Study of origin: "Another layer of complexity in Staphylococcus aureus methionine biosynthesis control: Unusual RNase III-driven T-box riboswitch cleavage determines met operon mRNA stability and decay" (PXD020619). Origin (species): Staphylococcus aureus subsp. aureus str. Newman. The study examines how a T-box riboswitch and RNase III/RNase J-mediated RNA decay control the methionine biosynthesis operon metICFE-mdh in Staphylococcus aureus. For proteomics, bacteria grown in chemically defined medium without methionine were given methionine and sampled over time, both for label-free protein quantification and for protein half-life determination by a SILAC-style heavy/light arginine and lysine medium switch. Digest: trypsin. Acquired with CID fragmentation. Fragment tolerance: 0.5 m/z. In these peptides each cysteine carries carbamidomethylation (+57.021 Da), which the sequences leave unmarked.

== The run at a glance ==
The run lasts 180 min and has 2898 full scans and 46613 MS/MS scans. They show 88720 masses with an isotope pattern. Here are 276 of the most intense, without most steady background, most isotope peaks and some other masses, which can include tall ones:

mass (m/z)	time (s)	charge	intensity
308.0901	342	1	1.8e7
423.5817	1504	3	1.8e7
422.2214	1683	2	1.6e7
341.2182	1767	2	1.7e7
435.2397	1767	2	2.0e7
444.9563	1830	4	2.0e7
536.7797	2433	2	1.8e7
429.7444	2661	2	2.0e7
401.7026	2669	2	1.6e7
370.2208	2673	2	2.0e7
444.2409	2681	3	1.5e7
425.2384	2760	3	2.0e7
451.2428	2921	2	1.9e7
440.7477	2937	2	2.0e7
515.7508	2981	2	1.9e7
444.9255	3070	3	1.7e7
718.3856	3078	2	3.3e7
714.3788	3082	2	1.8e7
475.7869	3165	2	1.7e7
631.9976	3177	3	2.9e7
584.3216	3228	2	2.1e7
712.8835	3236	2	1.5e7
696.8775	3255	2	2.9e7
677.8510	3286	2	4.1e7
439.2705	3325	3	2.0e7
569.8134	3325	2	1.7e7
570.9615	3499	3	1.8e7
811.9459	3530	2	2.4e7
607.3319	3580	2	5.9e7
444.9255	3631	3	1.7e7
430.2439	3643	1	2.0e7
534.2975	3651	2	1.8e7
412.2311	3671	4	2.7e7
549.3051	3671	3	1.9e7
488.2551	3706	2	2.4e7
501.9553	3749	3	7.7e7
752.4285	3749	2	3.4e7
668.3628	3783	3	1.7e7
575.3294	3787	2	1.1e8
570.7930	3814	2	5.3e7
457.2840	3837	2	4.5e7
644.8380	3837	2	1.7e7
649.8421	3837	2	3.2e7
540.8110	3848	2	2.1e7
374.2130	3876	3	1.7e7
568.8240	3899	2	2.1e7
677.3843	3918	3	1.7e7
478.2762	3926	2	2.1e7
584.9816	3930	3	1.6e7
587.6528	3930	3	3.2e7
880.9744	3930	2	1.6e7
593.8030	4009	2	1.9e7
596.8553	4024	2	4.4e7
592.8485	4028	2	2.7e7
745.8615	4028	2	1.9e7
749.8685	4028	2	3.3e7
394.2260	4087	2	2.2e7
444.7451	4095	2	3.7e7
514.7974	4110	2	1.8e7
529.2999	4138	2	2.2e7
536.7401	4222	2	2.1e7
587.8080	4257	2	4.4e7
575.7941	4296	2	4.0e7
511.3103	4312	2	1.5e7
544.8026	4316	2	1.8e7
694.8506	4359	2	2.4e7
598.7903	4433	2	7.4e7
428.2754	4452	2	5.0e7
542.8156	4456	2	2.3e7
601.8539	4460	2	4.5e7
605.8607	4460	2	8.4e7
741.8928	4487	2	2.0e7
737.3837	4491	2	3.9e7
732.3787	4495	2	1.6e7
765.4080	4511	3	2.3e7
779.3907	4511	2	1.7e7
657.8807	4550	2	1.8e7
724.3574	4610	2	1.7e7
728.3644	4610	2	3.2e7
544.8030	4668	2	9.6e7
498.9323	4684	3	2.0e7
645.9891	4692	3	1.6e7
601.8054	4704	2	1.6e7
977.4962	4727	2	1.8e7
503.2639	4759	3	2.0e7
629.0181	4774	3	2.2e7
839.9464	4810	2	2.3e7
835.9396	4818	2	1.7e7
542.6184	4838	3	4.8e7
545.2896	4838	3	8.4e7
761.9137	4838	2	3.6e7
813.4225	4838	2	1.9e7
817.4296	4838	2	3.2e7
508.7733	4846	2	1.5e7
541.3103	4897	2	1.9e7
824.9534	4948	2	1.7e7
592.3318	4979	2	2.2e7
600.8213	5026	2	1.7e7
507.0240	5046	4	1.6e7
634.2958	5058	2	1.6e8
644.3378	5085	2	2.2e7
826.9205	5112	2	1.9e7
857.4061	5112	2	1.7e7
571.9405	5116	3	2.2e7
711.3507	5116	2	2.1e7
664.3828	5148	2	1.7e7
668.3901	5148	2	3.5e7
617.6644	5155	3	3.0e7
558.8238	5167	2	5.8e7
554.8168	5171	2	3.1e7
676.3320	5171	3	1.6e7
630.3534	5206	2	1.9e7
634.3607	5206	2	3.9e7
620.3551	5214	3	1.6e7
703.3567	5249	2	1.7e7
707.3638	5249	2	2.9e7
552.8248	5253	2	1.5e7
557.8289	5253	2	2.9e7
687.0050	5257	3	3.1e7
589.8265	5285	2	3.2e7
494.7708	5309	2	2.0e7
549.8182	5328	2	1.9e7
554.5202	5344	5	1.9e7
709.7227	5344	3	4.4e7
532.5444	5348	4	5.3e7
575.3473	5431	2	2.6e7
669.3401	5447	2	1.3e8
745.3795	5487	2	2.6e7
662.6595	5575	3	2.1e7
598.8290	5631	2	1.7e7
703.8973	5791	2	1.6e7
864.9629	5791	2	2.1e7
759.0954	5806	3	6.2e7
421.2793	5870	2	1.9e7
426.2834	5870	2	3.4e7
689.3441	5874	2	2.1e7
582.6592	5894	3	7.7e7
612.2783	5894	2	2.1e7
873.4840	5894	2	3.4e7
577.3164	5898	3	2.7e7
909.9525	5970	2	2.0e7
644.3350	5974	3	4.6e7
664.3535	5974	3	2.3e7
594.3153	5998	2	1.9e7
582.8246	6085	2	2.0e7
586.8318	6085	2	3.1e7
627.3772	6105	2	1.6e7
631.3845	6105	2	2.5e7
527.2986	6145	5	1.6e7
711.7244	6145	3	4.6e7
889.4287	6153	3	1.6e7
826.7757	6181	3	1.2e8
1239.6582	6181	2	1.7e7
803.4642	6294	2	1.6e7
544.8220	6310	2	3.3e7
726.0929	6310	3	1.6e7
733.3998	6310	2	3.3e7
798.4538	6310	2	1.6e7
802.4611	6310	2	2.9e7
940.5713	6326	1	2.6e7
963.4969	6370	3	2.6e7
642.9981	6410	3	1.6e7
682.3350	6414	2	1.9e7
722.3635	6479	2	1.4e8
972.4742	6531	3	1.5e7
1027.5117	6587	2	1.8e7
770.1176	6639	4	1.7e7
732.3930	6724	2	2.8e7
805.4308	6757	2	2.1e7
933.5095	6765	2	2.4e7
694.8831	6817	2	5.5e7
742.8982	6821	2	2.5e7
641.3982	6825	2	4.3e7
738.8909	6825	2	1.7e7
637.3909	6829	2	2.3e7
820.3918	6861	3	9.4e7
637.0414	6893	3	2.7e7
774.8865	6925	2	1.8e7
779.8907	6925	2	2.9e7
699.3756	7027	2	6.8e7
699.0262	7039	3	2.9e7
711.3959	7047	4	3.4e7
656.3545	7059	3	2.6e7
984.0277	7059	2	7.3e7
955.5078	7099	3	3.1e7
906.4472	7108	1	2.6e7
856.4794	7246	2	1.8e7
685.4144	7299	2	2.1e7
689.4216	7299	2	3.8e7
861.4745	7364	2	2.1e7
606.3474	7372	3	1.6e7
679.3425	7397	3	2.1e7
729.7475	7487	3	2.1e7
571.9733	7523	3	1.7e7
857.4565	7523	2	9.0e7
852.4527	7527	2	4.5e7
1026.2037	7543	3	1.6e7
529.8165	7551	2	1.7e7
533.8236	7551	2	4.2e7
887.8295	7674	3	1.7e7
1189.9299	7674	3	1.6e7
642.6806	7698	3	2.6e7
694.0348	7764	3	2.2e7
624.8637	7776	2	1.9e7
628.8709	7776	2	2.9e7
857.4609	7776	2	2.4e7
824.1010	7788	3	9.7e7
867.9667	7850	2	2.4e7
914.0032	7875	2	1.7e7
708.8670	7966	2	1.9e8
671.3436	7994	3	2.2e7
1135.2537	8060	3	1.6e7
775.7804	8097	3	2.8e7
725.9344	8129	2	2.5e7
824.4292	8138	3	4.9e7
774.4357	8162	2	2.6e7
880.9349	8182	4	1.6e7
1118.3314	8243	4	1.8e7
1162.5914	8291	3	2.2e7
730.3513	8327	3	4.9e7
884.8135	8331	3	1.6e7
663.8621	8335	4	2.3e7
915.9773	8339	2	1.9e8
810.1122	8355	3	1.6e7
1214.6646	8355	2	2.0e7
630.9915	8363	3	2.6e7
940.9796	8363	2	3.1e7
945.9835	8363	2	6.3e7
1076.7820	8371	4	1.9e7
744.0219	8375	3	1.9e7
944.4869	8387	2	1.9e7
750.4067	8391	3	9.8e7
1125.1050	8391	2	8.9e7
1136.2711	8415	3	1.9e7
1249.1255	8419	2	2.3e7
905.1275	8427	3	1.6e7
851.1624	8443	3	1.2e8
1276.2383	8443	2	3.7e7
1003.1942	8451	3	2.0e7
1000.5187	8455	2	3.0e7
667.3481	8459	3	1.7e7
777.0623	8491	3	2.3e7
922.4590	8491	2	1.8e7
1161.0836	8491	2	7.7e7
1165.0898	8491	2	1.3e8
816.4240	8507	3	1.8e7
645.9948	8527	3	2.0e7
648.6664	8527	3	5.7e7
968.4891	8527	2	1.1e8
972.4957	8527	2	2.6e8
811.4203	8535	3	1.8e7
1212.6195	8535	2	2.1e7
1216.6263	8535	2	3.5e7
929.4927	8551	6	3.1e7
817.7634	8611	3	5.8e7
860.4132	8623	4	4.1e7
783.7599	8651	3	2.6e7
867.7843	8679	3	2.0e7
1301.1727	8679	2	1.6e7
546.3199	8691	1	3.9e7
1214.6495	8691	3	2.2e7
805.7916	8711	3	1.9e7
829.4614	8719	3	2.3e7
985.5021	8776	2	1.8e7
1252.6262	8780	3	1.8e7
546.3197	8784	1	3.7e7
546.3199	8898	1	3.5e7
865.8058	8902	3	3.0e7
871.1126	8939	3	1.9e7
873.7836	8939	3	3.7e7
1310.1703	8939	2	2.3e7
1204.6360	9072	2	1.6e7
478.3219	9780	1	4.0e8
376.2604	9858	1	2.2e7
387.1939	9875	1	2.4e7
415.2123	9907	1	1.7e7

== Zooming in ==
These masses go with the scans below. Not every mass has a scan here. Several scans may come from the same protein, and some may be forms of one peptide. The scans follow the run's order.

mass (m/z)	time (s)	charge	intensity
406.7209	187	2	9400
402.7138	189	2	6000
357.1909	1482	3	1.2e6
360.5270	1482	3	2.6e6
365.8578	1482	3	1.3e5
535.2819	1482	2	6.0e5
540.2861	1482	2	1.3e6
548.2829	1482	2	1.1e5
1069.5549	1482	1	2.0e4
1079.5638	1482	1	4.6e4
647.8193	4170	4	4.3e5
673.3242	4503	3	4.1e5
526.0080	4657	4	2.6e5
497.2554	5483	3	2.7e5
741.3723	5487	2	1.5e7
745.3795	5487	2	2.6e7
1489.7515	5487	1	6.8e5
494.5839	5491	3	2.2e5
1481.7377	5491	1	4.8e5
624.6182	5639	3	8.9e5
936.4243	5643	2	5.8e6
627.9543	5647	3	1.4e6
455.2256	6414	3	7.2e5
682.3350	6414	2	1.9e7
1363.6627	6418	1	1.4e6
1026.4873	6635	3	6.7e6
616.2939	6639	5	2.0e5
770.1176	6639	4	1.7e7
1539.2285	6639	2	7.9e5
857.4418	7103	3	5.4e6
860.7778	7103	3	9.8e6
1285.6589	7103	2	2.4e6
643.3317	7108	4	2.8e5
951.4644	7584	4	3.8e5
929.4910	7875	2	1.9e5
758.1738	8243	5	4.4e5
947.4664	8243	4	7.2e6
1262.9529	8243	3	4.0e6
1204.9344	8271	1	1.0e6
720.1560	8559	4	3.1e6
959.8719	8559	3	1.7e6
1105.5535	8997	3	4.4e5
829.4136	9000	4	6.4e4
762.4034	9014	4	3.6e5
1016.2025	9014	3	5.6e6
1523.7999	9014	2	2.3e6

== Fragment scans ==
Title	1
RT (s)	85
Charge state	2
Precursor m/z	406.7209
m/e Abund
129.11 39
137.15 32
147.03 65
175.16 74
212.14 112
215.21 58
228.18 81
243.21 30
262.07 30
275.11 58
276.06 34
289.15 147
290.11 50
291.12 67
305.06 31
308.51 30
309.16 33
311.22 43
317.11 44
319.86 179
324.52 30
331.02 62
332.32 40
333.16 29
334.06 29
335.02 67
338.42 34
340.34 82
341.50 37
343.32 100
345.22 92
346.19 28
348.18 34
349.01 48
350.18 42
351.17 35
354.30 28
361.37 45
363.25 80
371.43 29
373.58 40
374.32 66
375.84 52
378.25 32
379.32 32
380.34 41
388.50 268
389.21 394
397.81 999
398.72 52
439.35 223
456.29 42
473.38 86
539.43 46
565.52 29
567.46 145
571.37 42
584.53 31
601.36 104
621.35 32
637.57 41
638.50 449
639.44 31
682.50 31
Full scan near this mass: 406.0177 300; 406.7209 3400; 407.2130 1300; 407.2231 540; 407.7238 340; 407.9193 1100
Top hit: SSAQVQGK(+8.01)
Chance of being right: 0.99
Alternative assignments: none in contention
Annotation: 175.16: b2 | 212.14: y2 | 228.18: b3-18 | 319.86: y6^2+ | 340.34: y3 | 363.25: y7^2+ | 374.32: b4 | 397.81: precursor-18^2+ | 439.35: y4 | 456.29: b5-17 | 473.38: b5 | 567.46: y5 | 601.36: b6 | 638.50: y6 | 639.44: y6 13C

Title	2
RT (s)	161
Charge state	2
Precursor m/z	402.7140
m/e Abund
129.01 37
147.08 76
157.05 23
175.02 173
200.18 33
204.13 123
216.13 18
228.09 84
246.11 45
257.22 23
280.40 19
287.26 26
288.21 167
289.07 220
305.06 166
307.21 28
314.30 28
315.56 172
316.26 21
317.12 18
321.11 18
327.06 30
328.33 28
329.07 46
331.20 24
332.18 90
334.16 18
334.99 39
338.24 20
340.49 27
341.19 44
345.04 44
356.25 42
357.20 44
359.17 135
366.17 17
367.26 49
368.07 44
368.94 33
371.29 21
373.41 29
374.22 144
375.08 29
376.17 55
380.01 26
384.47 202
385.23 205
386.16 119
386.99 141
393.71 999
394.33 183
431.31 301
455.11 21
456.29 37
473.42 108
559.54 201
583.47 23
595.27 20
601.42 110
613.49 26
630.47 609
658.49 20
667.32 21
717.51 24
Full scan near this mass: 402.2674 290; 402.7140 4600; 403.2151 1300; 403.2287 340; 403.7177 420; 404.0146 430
Against scan 1, the neutral mass is about 8.01 Da lighter. Recurring here: that scan's b2, b4, b5 and b6. Shifted by that mass: scan 1's y2 to 204.13, y3 to 332.18, y4 to 431.31, y5 to 559.54, y6 to 630.47.
Top hit: SSAQVQGK
Chance of being right: 0.99
Alternative assignments: none in contention
Annotation: 157.05: b2-18 | 175.02: b2 | 204.13: y2 | 228.09: b3-18 | 246.11: b3 | 314.30: y3-18 | 332.18: y3 | 356.25: b4-18 | 357.20: b4-17 | 359.17: y7^2+ | 374.22: b4 | 375.08: b4 13C | 393.71: precursor-18^2+ | 431.31: y4 | 456.29: b5-17 | 473.42: b5 | 559.54: y5 | 583.47: b6-18 | 601.42: b6 | 630.47: y6 | 658.49: b7 | 717.51: y7

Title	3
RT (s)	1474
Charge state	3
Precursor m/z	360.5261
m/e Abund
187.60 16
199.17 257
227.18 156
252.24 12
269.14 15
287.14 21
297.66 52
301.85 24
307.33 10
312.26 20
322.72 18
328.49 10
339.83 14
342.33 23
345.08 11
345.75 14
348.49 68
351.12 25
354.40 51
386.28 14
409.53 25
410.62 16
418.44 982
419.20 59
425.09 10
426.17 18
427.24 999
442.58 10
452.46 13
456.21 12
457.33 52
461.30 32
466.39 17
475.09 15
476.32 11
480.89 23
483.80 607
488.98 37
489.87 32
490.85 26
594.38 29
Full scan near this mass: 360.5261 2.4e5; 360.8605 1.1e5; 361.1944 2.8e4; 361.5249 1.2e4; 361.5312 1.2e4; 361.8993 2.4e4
Top hit: LLQMHANSR(+10.01)
Chance of being right: 0.98
Alternative assignments: none in contention
Annotation: 199.17: a2 or y5^3+ | 227.18: b2 | 297.66: y5^2+ | 312.26: b5^2+ | 418.44: y7-18^2+ | 427.24: y7^2+ | 457.33: y4 | 483.80: y8^2+ | 594.38: y5

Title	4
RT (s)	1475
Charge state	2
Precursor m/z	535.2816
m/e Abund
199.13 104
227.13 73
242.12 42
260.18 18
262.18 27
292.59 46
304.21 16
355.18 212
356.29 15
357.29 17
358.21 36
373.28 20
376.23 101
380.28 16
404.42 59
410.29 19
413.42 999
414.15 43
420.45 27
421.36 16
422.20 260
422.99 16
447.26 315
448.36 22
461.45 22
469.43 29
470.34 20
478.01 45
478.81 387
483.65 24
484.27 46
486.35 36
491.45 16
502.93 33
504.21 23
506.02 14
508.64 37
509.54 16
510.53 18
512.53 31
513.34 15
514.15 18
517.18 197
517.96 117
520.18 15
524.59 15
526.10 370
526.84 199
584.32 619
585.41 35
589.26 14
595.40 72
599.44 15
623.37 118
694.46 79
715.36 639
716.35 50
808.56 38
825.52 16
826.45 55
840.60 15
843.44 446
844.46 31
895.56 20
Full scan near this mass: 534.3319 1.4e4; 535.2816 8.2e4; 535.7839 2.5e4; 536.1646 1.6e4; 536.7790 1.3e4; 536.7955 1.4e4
Against scan 3, the neutral mass is about 10.01 Da lighter. The peaks in common include that scan's b2. Shifted by that mass, divided by the ion's charge: scan 3's y4 to 447.26, y5 to 584.32, y7^2+ to 422.20, y8^2+ to 478.81.
Top hit: LLQMHANSR
Chance of being right: 0.99
Alternative assignments: none in contention
Annotation: 199.13: a2 | 227.13: b2 | 262.18: y2 | 355.18: b3 | 356.29: b3 13C | 376.23: y3 | 413.42: y7-18^2+ | 422.20: y7^2+ | 447.26: y4 | 448.36: y4 13C | 478.81: y8^2+ | 486.35: b4 | 526.10: precursor-18^2+ | 584.32: y5 | 585.41: y5 13C | 595.40: a5 | 623.37: b5 | 694.46: b6 | 715.36: y6 | 716.35: y6 13C | 808.56: b7 | 826.45: y7-17 | 843.44: y7 | 844.46: y7 13C

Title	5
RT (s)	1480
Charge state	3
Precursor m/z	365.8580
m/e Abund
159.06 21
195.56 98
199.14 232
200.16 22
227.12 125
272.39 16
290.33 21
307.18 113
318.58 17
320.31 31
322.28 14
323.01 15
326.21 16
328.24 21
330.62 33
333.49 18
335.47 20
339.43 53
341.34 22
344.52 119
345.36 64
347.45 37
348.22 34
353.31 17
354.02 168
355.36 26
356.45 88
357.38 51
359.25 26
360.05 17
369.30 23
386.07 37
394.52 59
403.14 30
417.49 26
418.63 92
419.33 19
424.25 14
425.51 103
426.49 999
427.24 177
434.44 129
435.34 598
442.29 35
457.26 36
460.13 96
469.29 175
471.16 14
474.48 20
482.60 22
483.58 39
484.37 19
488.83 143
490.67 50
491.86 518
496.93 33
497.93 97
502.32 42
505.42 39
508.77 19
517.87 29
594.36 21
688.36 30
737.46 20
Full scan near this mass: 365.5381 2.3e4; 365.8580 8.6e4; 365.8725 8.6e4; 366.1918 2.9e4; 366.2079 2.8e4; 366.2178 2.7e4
Relative to scan 3, this peptide measures about 16.00 Da heavier. Shared peaks include that scan's b2, y4 and y5. Moved by the same mass, divided by the ion's charge: that scan's b5^2+ to 320.31, y7^2+ to 435.34, y8^2+ to 491.86.
Top hit: LLQM(+15.99)HANSR(+10.01)
Chance of being right: 0.99
Alternative assignments: none in contention
Annotation: 199.14: a2 or y5^3+ | 227.12: b2 | 320.31: b5^2+ | 355.36: b3 | 386.07: y3 | 426.49: y7-18^2+ | 435.34: y7^2+ | 457.26: y4 | 491.86: y8^2+ | 502.32: b4 | 594.36: y5

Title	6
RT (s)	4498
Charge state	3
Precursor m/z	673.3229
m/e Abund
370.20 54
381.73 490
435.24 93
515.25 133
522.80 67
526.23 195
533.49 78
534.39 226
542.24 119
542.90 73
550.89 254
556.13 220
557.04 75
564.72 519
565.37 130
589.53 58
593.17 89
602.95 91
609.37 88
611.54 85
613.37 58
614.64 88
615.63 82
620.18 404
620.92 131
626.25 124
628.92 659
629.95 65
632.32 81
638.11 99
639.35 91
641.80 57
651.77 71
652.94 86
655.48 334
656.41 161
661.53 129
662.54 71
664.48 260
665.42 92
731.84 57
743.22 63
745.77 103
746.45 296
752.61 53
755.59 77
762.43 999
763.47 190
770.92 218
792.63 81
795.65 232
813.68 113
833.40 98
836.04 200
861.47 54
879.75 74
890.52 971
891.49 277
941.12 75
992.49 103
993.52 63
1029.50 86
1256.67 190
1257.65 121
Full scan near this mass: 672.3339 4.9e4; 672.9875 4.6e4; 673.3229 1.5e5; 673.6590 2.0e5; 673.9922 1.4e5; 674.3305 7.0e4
Top hit: K(+8.01)EFNVECNVGAPMVSYR(+10.01)
Chance of being right: 0.99
Alternative assignments: none in contention
Annotation: 381.73: y6^2+ | 435.24: y3 | 515.25: b8^2+ | 534.39: y4 | 564.72: b9^2+ | 609.37: b5-17 | 628.92: b11^2+ | 632.32: y11^2+ | 665.42: y5 | 746.45: y13^2+ | 755.59: b6 | 762.43: y6 | 763.47: y6 13C | 792.63: b14^2+ | 833.40: y7 | 836.04: b15^2+ | 890.52: y8 | 891.49: y8 13C | 1029.50: b8 | 1256.67: b11 | 1257.65: b11 13C

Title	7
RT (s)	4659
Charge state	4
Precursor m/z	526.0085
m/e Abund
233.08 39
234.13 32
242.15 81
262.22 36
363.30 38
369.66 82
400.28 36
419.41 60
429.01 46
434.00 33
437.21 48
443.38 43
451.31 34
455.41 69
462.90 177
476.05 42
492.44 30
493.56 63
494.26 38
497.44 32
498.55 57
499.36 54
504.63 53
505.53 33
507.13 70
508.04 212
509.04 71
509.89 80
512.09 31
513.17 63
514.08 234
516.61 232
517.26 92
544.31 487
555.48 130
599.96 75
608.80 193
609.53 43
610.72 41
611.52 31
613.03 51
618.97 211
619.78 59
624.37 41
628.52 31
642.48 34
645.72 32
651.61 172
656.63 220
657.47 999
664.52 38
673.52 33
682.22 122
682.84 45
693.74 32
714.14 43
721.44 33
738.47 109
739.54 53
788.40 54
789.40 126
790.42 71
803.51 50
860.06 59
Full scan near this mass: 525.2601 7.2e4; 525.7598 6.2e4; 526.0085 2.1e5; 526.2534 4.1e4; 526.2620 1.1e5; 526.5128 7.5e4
Top hit: MDK(+8.01)LGANFEYSVSTLHDR(+10.01)
Chance of being right: 0.99
Alternative assignments: none in contention
Annotation: 369.66: b7^2+ or y6^2+ | 437.21: y3 | 462.90: y8^2+ | 508.04: b9^2+ | 517.26: y13^3+ | 544.31: y9^2+ | 608.80: y10^2+ | 624.37: b6 | 651.61: y5 or y17-18^3+ | 657.47: y17^3+ | 682.22: y11^2+ or b12^2+ | 738.47: y6 or b7

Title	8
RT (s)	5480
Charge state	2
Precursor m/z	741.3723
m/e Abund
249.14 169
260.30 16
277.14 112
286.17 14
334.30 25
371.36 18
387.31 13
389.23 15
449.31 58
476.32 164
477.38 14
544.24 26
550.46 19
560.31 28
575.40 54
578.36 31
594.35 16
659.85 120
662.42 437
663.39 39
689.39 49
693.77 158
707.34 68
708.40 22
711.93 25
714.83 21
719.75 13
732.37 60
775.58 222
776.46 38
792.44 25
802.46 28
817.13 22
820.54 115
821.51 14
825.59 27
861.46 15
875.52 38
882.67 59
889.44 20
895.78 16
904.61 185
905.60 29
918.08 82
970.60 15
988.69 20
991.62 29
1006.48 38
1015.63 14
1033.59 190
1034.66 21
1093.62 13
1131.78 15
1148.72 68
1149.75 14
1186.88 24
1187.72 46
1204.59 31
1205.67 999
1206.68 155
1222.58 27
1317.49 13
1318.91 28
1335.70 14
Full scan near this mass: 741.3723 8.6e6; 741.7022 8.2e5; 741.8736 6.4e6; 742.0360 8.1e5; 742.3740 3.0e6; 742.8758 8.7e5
Top hit: YLGDEEISVSELK
Chance of being right: 0.99
Alternative assignments: none in contention
Annotation: 249.14: a2 | 260.30: y2 | 277.14: b2 | 334.30: b3 | 449.31: b4 | 476.32: y4 | 477.38: y4 13C | 560.31: b5-18 | 575.40: y5 | 578.36: b5 | 659.85: y12^2+ | 662.42: y6 | 663.39: y6 13C | 689.39: b6-18 | 707.34: b6 | 708.40: b6 13C | 775.58: y7 | 776.46: y7 13C | 792.44: a7 | 802.46: b7-18 | 820.54: b7 | 821.51: b7 13C | 889.44: b8-18 | 904.61: y8 | 905.60: y8 13C | 1006.48: b9 | 1015.63: y9-18 | 1033.59: y9 | 1034.66: y9 13C | 1148.72: y10 | 1149.75: y10 13C | 1187.72: y11-18 | 1204.59: b11-18 | 1205.67: y11 | 1206.68: y11 13C | 1222.58: b11 | 1335.70: b12

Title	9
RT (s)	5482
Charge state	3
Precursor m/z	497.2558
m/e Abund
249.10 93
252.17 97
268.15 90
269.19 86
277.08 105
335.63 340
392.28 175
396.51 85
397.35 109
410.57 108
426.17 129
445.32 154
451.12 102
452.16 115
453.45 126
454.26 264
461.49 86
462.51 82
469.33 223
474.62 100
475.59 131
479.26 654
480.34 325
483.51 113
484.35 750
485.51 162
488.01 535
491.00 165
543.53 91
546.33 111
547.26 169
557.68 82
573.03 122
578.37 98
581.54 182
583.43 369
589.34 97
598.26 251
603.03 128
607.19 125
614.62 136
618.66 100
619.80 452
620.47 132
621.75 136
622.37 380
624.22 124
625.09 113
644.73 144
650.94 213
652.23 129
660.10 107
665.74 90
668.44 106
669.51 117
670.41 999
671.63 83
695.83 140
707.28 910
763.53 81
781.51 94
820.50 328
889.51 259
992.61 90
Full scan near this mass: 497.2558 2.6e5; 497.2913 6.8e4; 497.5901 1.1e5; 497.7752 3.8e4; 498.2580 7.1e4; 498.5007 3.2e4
Compared with scan 8, the neutral mass is about 8.02 Da heavier. The peaks in common include that scan's b5, b6 and b7. Moved by the same mass: scan 8's y2 to 268.15, y4 to 484.35, y5 to 583.43, y6 to 670.41.
Top hit: YLGDEEISVSELK(+8.01)
Chance of being right: 0.99
Alternative assignments: none in contention
Annotation: 268.15: y2 | 335.63: y6^2+ | 392.28: y7^2+ | 397.35: y3 | 454.26: b8^2+ | 484.35: y4 | 485.51: y4 13C | 547.26: b10^2+ | 578.37: b5 | 583.43: y5 | 668.44: b12^2+ | 670.41: y6 | 707.28: b6 | 820.50: b7

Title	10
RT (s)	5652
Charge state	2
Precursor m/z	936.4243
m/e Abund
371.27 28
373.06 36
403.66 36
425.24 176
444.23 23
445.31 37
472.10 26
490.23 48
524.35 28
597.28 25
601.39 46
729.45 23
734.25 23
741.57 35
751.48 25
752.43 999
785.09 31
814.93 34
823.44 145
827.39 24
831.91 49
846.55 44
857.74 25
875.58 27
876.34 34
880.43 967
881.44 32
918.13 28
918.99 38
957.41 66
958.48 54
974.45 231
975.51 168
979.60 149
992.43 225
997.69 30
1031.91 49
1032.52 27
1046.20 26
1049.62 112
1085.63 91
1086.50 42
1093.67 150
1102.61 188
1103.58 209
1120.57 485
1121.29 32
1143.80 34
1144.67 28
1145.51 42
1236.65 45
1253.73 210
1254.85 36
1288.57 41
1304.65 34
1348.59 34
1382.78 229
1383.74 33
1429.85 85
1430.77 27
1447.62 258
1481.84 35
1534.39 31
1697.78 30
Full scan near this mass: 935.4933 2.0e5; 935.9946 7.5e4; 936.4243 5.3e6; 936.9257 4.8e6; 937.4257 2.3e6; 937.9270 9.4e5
Top hit: EFNVECNVGAPMVSYR
Chance of being right: 0.99
Alternative assignments: none in contention
Annotation: 373.06: b3-18 | 425.24: y3 | 490.23: b4 | 524.35: y4 | 601.39: b5-18 | 741.57: y13^2+ | 751.48: a6 | 752.43: y6 | 823.44: y7 | 875.58: b7-18 | 876.34: b7-17 | 880.43: y8 | 881.44: y8 13C | 974.45: b8-18 | 979.60: y9 | 992.43: b8 | 1032.52: b9-17 | 1049.62: b9 | 1093.67: y10 | 1102.61: b10-18 | 1103.58: b10-17 | 1120.57: b10 | 1236.65: y11-17 | 1253.73: y11 | 1254.85: y11 13C | 1348.59: b12 | 1382.78: y12 | 1383.74: y12 13C | 1429.85: b13-18 | 1447.62: b13 | 1481.84: y13 | 1697.78: b15

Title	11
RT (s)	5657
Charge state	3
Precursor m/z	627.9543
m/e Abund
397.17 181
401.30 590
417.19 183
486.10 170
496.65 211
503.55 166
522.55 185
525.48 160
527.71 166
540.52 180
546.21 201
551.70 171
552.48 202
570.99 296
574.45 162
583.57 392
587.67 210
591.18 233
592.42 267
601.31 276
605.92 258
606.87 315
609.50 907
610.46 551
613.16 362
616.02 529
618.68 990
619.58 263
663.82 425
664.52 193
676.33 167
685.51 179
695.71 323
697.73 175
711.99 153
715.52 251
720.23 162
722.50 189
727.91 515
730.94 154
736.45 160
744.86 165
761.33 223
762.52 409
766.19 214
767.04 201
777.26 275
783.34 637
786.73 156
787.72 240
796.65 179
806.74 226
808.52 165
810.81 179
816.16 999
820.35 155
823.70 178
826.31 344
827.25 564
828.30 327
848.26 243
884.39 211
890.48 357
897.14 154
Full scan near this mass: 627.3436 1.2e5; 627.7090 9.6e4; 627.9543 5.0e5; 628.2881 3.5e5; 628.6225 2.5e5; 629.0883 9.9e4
Top hit: EFNVECNVGAPMVSYR(+10.01)
Chance of being right: 0.45
Alternative assignments: none in contention
Annotation: 525.48: b9^2+ | 609.50: b11^2+ | 762.52: y6 | 890.48: y8

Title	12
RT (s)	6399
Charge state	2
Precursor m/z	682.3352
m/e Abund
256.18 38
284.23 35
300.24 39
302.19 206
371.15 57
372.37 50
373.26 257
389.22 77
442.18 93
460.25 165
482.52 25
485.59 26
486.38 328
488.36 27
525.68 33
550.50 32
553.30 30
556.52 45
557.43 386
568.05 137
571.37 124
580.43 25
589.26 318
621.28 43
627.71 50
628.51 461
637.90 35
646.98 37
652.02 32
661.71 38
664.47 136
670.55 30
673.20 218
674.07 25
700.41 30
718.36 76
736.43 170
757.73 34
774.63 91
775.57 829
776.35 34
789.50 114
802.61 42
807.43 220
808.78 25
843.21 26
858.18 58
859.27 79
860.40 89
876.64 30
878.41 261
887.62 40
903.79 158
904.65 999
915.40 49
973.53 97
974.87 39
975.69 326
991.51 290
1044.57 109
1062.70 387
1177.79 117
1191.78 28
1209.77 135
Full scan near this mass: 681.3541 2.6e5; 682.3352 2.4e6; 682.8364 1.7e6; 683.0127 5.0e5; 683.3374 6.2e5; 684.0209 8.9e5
Top hit: ADDSAEFAALAFK(+8.01)
Chance of being right: 0.99
Alternative assignments: none in contention
Annotation: 284.23: b3-18 | 302.19: b3 | 371.15: b4-18 | 373.26: y3 | 389.22: b4 | 442.18: b5-18 | 460.25: b5 | 486.38: y4 | 488.36: y9^2+ | 557.43: y5 | 571.37: b6-18 | 589.26: b6 | 628.51: y6 | 646.98: y12^2+ | 673.20: precursor-18^2+ | 718.36: b7-18 | 736.43: b7 | 775.57: y7 | 789.50: b8-18 | 807.43: b8 | 860.40: b9-18 | 878.41: b9 | 887.62: y8-17 | 904.65: y8 | 973.53: b10-18 | 975.69: y9 | 991.51: b10 | 1044.57: b11-18 | 1062.70: y10 | 1177.79: y11 | 1191.78: b12-18 | 1209.77: b12

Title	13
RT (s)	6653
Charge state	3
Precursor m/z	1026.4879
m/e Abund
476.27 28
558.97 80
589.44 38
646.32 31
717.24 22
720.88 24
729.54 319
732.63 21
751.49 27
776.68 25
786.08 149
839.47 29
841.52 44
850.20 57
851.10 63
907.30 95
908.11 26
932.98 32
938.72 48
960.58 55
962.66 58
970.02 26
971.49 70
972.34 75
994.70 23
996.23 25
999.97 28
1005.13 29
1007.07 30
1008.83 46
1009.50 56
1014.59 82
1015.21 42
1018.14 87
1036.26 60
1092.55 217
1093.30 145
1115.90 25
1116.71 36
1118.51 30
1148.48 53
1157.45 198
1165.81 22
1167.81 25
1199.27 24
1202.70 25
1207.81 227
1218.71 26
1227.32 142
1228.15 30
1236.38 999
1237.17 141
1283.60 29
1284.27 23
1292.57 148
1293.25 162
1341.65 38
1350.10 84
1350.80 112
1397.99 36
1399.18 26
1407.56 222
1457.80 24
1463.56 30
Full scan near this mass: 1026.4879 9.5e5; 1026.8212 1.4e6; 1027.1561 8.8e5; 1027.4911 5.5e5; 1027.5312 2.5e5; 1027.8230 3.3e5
Top hit: YTNDLGTEIEEIEIPEDHLDR(+10.01)AEEAR(+10.01)
Chance of being right: 0.99
Alternative assignments: none in contention
Annotation: 476.27: b4-18 | 558.97: y9^2+ | 646.32: b6-18 | 729.54: y12^2+ | 751.49: y6 | 786.08: y13^2+ | 907.30: y15^2+ | 971.49: y16^2+ | 1036.26: y17^2+ | 1092.55: y18^2+ | 1116.71: y9 | 1118.51: b10-18 | 1157.45: y19^2+ | 1207.81: y20^2+ | 1227.32: y21-18^2+ | 1236.38: y21^2+ | 1292.57: y22^2+ | 1350.10: y23^2+ | 1407.56: y24^2+

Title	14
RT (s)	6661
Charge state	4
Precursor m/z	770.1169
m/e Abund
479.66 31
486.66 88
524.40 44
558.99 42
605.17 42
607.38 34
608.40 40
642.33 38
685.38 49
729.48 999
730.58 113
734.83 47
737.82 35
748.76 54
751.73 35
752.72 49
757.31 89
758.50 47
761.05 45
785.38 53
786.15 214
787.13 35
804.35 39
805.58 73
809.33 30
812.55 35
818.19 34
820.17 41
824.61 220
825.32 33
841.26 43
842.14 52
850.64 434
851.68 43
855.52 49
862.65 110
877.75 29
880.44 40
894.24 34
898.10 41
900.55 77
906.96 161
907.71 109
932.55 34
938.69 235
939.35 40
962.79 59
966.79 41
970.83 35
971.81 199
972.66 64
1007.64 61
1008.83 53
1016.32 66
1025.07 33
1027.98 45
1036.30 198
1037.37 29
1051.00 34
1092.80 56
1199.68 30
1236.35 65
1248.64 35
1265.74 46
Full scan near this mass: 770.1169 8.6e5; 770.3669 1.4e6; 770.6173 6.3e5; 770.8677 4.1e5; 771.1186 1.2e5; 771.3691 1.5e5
Same neutral mass as scan 13, in a different charge state and at about the same time. The peaks in common include that scan's y12^2+, y13^2+, y15^2+, y16^2+ and y17^2+.
Top hit: YTNDLGTEIEEIEIPEDHLDR(+10.01)AEEAR(+10.01)
Chance of being right: 0.99
Alternative assignments: none in contention
Annotation: 607.38: b5 | 729.48: y12^2+ | 786.15: y13^2+ | 824.61: y21^3+ | 850.64: y14^2+ | 894.24: b8 | 906.96: y15^2+ | 938.69: y24^3+ | 971.81: y16^2+ | 1036.30: y17^2+

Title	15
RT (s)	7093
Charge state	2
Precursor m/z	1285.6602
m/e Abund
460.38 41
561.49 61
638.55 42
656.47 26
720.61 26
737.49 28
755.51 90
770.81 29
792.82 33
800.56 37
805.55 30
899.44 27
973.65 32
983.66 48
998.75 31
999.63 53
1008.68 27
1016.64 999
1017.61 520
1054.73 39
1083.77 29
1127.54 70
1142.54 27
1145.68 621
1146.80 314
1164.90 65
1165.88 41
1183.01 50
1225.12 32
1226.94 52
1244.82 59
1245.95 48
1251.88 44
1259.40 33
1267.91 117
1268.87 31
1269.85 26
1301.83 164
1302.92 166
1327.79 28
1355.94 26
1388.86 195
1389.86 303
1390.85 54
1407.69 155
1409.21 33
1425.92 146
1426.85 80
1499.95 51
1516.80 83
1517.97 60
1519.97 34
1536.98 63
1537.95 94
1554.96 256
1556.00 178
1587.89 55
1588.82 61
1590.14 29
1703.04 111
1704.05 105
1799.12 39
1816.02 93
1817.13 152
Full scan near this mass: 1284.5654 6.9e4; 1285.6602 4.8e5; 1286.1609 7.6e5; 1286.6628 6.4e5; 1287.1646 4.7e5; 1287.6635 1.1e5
Top hit: VLDGAVTVLDAQSGVEPQTETVWR
Chance of being right: 0.99
Alternative assignments: none in contention
Annotation: 460.38: y3 | 561.49: y4 | 638.55: b7-18 | 656.47: b7 | 737.49: b8-18 | 755.51: b8 | 983.66: b10 | 998.75: y8-18 | 1008.68: y18^2+ | 1016.64: y8 | 1017.61: y8 13C | 1054.73: b11 | 1145.68: y9 | 1146.80: y9 13C | 1164.90: b12-18 | 1244.82: y10 | 1245.95: y10 13C | 1251.88: b13-18 | 1269.85: b13 | 1301.83: y11 | 1302.92: y11 13C | 1388.86: y12 | 1425.92: b15 | 1426.85: b15 13C | 1499.95: y13-17 | 1516.80: y13 | 1517.97: y13 13C | 1536.98: b16-18 | 1537.95: b16-17 | 1554.96: b16 | 1556.00: b16 13C | 1587.89: y14 | 1588.82: y14 13C | 1703.04: y15 | 1704.05: y15 13C | 1816.02: y16

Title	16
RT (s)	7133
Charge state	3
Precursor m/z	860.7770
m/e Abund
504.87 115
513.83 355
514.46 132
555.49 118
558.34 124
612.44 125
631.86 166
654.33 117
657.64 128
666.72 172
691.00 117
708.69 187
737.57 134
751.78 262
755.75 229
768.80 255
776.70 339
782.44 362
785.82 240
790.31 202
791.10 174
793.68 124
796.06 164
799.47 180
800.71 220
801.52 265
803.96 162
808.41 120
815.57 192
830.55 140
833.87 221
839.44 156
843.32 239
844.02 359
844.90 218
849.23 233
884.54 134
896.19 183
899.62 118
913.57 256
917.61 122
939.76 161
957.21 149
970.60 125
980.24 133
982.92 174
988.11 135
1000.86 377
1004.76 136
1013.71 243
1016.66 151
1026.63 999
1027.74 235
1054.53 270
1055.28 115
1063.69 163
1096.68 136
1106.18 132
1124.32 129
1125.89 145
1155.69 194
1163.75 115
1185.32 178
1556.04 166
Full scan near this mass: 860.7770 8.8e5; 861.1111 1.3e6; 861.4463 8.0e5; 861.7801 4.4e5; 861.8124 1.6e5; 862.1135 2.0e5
Compared with scan 15, the neutral mass is about 10.00 Da heavier. Shifted by that mass, divided by the ion's charge: that scan's y8 to 1026.63, y9 to 1155.69, y18^2+ to 1013.71.
Top hit: VLDGAVTVLDAQSGVEPQTETVWR(+10.01)
Chance of being right: 0.80
Alternative assignments: none in contention
Annotation: 513.83: y8^2+ | 555.49: b6 | 799.47: y14^2+ | 801.52: y6 | 913.57: y16^2+ | 1013.71: y18^2+ | 1026.63: y8 | 1027.74: y8 13C | 1096.68: b22-18^2+ | 1155.69: y9

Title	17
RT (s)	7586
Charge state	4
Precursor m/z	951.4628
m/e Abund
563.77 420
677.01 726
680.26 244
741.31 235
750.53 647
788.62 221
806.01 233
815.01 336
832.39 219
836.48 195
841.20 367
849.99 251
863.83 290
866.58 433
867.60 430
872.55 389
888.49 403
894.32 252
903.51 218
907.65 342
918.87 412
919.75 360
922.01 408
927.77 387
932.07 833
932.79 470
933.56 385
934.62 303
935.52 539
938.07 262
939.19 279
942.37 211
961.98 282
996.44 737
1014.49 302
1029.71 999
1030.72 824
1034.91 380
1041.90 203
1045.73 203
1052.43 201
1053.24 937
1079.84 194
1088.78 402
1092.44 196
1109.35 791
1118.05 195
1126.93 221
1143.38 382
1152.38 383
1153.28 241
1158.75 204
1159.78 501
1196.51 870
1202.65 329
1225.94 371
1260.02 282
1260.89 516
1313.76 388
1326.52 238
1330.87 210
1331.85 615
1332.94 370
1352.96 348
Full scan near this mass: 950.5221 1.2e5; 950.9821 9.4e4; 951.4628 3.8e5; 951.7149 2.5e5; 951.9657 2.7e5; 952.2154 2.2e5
Top hit: DTGTGDTLCGEK(+8.01)NDIILESM(+15.99)EFPEPVIHLSVEPK(+8.01)
Chance of being right: 0.99
Alternative assignments: none in contention
Annotation: 680.26: y6 | 849.99: b16^2+ | 961.98: b18-18^2+ or y25^3+ | 996.44: y17^2+ | 1014.49: b19^2+ | 1029.71: y9 | 1030.72: y9 13C | 1041.90: b28^3+ | 1053.24: y18^2+ | 1079.84: b29^3+ or b20-17^2+ | 1152.38: b21^2+ | 1196.51: y32^3+ | 1225.94: b22^2+ | 1352.96: y12

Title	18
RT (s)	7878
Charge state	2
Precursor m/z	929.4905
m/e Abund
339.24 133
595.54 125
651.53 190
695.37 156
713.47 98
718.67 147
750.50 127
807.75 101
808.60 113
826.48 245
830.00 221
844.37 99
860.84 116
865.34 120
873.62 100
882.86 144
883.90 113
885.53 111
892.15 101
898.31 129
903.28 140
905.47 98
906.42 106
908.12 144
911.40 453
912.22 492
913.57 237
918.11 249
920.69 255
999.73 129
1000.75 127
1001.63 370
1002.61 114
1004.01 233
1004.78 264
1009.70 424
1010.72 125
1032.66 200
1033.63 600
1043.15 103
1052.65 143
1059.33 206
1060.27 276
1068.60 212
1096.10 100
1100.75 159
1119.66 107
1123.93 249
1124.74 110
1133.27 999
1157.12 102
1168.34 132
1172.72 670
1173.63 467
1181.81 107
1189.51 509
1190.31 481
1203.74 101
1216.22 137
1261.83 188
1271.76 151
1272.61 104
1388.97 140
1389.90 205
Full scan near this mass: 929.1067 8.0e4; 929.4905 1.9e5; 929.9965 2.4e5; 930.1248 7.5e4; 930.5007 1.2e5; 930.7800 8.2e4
Top hit: QEIDTVYSGDIAAAVGLK(+8.01)
Chance of being right: 0.40
Alternative assignments: none in contention
Annotation: 750.50: y8 | 865.34: y9 or y17^2+ | 920.69: precursor-18^2+ | 1009.70: y11 | 1010.72: y11 13C | 1172.72: y12 | 1173.63: y12 13C | 1271.76: y13 | 1272.61: y13 13C

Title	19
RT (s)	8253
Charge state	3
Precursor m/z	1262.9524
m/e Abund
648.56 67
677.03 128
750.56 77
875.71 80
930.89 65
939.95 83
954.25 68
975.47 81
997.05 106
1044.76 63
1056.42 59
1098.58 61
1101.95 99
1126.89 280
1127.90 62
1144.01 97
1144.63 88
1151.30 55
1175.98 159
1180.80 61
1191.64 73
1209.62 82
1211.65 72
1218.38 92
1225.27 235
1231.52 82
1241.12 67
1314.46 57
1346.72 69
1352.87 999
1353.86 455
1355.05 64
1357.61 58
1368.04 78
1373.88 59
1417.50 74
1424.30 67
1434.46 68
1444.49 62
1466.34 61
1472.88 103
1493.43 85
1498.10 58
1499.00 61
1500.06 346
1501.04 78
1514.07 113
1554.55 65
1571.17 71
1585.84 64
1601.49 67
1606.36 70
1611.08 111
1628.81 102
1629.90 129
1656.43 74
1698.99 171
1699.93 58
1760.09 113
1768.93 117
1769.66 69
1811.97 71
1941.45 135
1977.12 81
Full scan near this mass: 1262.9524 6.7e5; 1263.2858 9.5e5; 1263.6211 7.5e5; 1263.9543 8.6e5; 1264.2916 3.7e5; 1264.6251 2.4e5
Against scan 17, the neutral mass is about 15.99 Da lighter. Shared peaks include scan 17's y12. Moved by the same mass, divided by the ion's charge: scan 17's b21^2+ to 1144.63, b22^2+ to 1218.38.
Top hit: DTGTGDTLCGEK(+8.01)NDIILESMEFPEPVIHLSVEPK(+8.01)
Chance of being right: 0.90
Alternative assignments: none in contention
Annotation: 648.56: b7 | 677.03: y12^2+ | 750.56: y13^2+ | 930.89: y8 | 1101.95: y19^2+ | 1126.89: y10 | 1127.90: y10 13C | 1144.63: b21^2+ | 1218.38: b22^2+ | 1352.87: y12 | 1353.86: y12 13C | 1472.88: b14 | 1500.06: y13 | 1501.04: y13 13C | 1514.07: y26^2+ | 1554.55: b28^2+ | 1585.84: b15 | 1611.08: b29^2+ or y14-18 | 1698.99: b16 | 1699.93: b16 13C | 1760.09: y15 | 1811.97: b17

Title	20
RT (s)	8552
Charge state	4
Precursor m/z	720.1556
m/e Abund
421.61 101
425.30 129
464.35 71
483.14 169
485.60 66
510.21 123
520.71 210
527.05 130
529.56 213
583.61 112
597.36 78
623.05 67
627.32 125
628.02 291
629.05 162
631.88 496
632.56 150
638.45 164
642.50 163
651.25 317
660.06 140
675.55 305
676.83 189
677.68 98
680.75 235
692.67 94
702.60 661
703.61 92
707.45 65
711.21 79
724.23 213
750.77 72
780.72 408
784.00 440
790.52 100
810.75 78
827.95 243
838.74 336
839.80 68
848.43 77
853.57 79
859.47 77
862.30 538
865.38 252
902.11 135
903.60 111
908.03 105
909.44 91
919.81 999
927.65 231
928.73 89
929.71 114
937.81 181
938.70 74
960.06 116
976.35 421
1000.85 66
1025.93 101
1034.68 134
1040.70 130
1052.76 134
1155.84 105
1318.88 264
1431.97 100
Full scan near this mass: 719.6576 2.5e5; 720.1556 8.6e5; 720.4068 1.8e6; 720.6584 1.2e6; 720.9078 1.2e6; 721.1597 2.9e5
Top hit: GVQLMLDAVIDYLPSPLDVK(+8.01)PIIGHR(+10.01)
Chance of being right: 0.99
Alternative assignments: none in contention
Annotation: 483.14: y13^3+ | 527.05: y9^2+ | 529.56: b5 | 583.61: y10^2+ | 642.50: b6 | 651.25: y17^3+ | 675.55: y12^2+ | 702.60: y6 | 703.61: y6 13C | 707.45: b13-18^2+ | 724.23: y13^2+ | 780.72: y14^2+ | 784.00: y21^3+ | 827.95: y22^3+ | 838.74: y7 | 839.80: y7 13C | 862.30: y15^2+ | 865.38: y23^3+ | 908.03: y24^3+ | 919.81: y16^2+ or y8-18 | 927.65: b9 | 928.73: b9 13C | 937.81: y8 | 938.70: y8 13C | 976.35: y17^2+ | 1025.93: y18^2+ | 1040.70: b10 | 1052.76: y9 | 1155.84: b11 | 1318.88: b12 | 1431.97: b13

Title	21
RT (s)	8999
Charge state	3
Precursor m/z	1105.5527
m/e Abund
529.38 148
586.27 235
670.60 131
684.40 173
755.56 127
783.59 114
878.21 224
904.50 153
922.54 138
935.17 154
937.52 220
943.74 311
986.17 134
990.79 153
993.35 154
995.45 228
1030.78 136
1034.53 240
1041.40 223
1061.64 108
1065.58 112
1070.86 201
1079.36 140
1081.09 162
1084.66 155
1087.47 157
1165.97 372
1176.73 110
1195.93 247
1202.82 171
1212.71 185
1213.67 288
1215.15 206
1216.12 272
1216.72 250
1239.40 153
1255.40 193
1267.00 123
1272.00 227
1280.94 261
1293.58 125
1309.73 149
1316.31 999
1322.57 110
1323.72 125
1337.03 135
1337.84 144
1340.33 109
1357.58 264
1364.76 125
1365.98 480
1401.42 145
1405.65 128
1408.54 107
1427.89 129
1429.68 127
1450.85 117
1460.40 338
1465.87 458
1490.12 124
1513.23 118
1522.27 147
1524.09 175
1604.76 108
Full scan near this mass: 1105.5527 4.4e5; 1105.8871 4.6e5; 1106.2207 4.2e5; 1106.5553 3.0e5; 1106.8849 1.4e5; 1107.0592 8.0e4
Top hit: ASLIEAVAETSDELMEK(+8.01)YLGDEEISVSELK(+8.01)
Chance of being right: 0.99
Alternative assignments: none in contention
Annotation: 684.40: b7 | 755.56: b8 | 783.59: y7 | 878.21: y15^2+ | 904.50: b17-18^2+ | 943.74: y16^2+ | 995.45: b18^2+ | 1041.40: y9 | 1165.97: y20^2+ | 1213.67: y11 | 1216.12: y21^2+ | 1267.00: b23^2+ | 1280.94: y22^2+ | 1316.31: y23^2+ | 1365.98: y24^2+ | 1401.42: y25^2+ | 1429.68: b14 | 1450.85: b27-18^2+ | 1465.87: y26^2+ | 1522.27: y27^2+ | 1524.09: b28^2+

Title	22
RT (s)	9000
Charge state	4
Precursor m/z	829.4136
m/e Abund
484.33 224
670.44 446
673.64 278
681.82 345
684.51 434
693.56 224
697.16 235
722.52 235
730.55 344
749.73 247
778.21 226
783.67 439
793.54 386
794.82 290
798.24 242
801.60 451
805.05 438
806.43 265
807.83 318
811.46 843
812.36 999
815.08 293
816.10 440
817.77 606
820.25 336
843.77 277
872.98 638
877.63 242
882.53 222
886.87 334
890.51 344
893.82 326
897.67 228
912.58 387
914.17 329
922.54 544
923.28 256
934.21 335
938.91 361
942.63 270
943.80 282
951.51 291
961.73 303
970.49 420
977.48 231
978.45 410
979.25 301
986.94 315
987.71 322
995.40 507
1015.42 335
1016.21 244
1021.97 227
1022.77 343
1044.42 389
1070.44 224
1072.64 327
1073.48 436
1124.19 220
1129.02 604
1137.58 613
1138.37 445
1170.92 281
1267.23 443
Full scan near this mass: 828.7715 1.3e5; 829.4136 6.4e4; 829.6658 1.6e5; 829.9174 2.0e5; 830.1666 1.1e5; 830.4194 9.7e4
Same neutral mass as scan 21, in a different charge state and at about the same time. Shared peaks include that scan's b7, b18^2+, y7 and y16^2+.
Top hit: ASLIEAVAETSDELMEK(+8.01)YLGDEEISVSELK(+8.01)
Chance of being right: 0.80
Alternative assignments: none in contention
Annotation: 484.33: y4 | 670.44: y6 | 684.51: b7 | 783.67: y7 | 811.46: y21^3+ | 912.58: y8 | 943.80: y16^2+ | 995.40: b18^2+ | 1015.42: y27^3+ | 1072.64: b11 | 1137.58: b21^2+

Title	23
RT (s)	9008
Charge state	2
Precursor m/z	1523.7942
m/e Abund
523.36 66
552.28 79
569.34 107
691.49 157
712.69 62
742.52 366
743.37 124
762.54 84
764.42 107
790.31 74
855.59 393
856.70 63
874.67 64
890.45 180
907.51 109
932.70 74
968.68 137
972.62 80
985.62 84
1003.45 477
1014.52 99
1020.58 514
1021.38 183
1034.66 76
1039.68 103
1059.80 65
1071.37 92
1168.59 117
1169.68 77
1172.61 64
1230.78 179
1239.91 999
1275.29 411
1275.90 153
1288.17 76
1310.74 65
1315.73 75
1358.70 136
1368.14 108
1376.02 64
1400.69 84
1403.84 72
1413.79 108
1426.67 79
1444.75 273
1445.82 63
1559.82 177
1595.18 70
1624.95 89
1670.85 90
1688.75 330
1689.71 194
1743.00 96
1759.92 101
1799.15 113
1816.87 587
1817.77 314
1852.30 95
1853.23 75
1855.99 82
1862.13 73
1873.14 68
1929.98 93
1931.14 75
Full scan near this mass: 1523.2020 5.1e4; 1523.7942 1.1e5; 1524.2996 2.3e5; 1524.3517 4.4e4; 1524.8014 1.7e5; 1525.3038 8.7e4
Top hit: LQANAAPIQLPIGAEDEFEAIIDLVEMK(+8.01)
Chance of being right: 0.99
Alternative assignments: none in contention
Annotation: 552.28: b6-17 | 569.34: b6 | 742.52: y6 | 743.37: y6 13C | 762.54: b8-17 | 855.59: y7 | 856.70: y7 13C | 890.45: b9-17 | 907.51: b9 | 968.68: y8 | 1003.45: b10-17 | 1020.58: b10 | 1039.68: y9 | 1168.59: y10 | 1169.68: y10 13C | 1230.78: b12 | 1239.91: y22^2+ | 1275.29: y23^2+ | 1310.74: y24^2+ | 1315.73: y11 | 1358.70: b14 | 1368.14: y25^2+ | 1426.67: y12-18 | 1444.75: y12 | 1445.82: y12 13C | 1559.82: y13 | 1670.85: y14-18 | 1688.75: y14 | 1689.71: y14 13C | 1759.92: y15 | 1816.87: y16 | 1817.77: y16 13C | 1862.13: b18-17 | 1929.98: y17 | 1931.14: y17 13C

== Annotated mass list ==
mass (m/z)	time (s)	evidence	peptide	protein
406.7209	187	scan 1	SSAQVQGK(+8.01)	fusA
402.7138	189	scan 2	SSAQVQGK	fusA
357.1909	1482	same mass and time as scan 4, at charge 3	LLQMHANSR	fusA
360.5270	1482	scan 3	LLQMHANSR(+10.01)	fusA
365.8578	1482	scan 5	LLQM(+15.99)HANSR(+10.01)	fusA
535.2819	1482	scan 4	LLQMHANSR	fusA
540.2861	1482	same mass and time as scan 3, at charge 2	LLQMHANSR(+10.01)	fusA
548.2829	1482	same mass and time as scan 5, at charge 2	LLQM(+15.99)HANSR(+10.01)	fusA
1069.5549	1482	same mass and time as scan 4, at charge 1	LLQMHANSR	fusA
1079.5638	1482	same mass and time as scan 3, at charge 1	LLQMHANSR(+10.01)	fusA
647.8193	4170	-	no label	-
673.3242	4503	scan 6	K(+8.01)EFNVECNVGAPMVSYR(+10.01)	fusA
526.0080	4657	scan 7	MDK(+8.01)LGANFEYSVSTLHDR(+10.01)	fusA
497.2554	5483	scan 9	YLGDEEISVSELK(+8.01)	fusA
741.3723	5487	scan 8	YLGDEEISVSELK	fusA
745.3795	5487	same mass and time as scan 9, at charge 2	YLGDEEISVSELK(+8.01)	fusA
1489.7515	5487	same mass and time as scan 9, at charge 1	YLGDEEISVSELK(+8.01)	fusA
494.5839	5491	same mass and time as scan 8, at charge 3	YLGDEEISVSELK	fusA
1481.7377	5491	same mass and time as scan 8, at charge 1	YLGDEEISVSELK	fusA
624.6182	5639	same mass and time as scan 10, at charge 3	EFNVECNVGAPMVSYR	fusA
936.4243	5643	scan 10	EFNVECNVGAPMVSYR	fusA
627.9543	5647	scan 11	EFNVECNVGAPMVSYR(+10.01) (only a guess)	fusA, if the peptide is right
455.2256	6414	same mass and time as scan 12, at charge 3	ADDSAEFAALAFK(+8.01)	fusA
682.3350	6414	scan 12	ADDSAEFAALAFK(+8.01)	fusA
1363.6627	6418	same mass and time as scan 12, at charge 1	ADDSAEFAALAFK(+8.01)	fusA
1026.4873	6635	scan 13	YTNDLGTEIEEIEIPEDHLDR(+10.01)AEEAR(+10.01)	fusA
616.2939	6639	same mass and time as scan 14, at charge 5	YTNDLGTEIEEIEIPEDHLDR(+10.01)AEEAR(+10.01)	fusA
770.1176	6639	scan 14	YTNDLGTEIEEIEIPEDHLDR(+10.01)AEEAR(+10.01)	fusA
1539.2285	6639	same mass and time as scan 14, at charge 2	YTNDLGTEIEEIEIPEDHLDR(+10.01)AEEAR(+10.01)	fusA
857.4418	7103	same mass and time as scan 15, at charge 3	VLDGAVTVLDAQSGVEPQTETVWR	fusA
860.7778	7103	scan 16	VLDGAVTVLDAQSGVEPQTETVWR(+10.01) (uncertain)	fusA, if the peptide is right
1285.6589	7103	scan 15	VLDGAVTVLDAQSGVEPQTETVWR	fusA
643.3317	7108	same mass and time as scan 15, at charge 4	VLDGAVTVLDAQSGVEPQTETVWR	fusA
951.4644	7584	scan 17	DTGTGDTLCGEK(+8.01)NDIILESM(+15.99)EFPEPVIHLSVEPK(+8.01)	fusA
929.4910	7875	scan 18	QEIDTVYSGDIAAAVGLK(+8.01) (only a guess)	fusA, if the peptide is right
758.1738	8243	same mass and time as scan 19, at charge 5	DTGTGDTLCGEK(+8.01)NDIILESMEFPEPVIHLSVEPK(+8.01)	fusA
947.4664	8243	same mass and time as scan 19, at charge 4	DTGTGDTLCGEK(+8.01)NDIILESMEFPEPVIHLSVEPK(+8.01)	fusA
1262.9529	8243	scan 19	DTGTGDTLCGEK(+8.01)NDIILESMEFPEPVIHLSVEPK(+8.01)	fusA
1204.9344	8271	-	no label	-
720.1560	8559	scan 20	GVQLMLDAVIDYLPSPLDVK(+8.01)PIIGHR(+10.01)	fusA
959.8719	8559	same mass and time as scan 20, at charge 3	GVQLMLDAVIDYLPSPLDVK(+8.01)PIIGHR(+10.01)	fusA
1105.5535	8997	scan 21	ASLIEAVAETSDELMEK(+8.01)YLGDEEISVSELK(+8.01)	fusA
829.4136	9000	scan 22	ASLIEAVAETSDELMEK(+8.01)YLGDEEISVSELK(+8.01) (uncertain)	fusA, if the peptide is right
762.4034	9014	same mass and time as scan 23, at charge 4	LQANAAPIQLPIGAEDEFEAIIDLVEMK(+8.01)	fusA
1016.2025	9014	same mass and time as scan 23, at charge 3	LQANAAPIQLPIGAEDEFEAIIDLVEMK(+8.01)	fusA
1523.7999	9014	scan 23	LQANAAPIQLPIGAEDEFEAIIDLVEMK(+8.01)	fusA

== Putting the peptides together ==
- Scans 1, 2, 3, 4, 5, 6, 7, 8, 9, 10, 12, 13, 14, 15, 17, 19, 20, 21 and 23: 13 peptides of Elongation factor G (fusA, P68790). These scans cover residues 98-121, 137-182, 186-241, 266-291, 303-315, 355-363, 382-415, 467-483 and 488-495 of its 693 residues. Scans 11, 16, 18 and 22 may belong here too.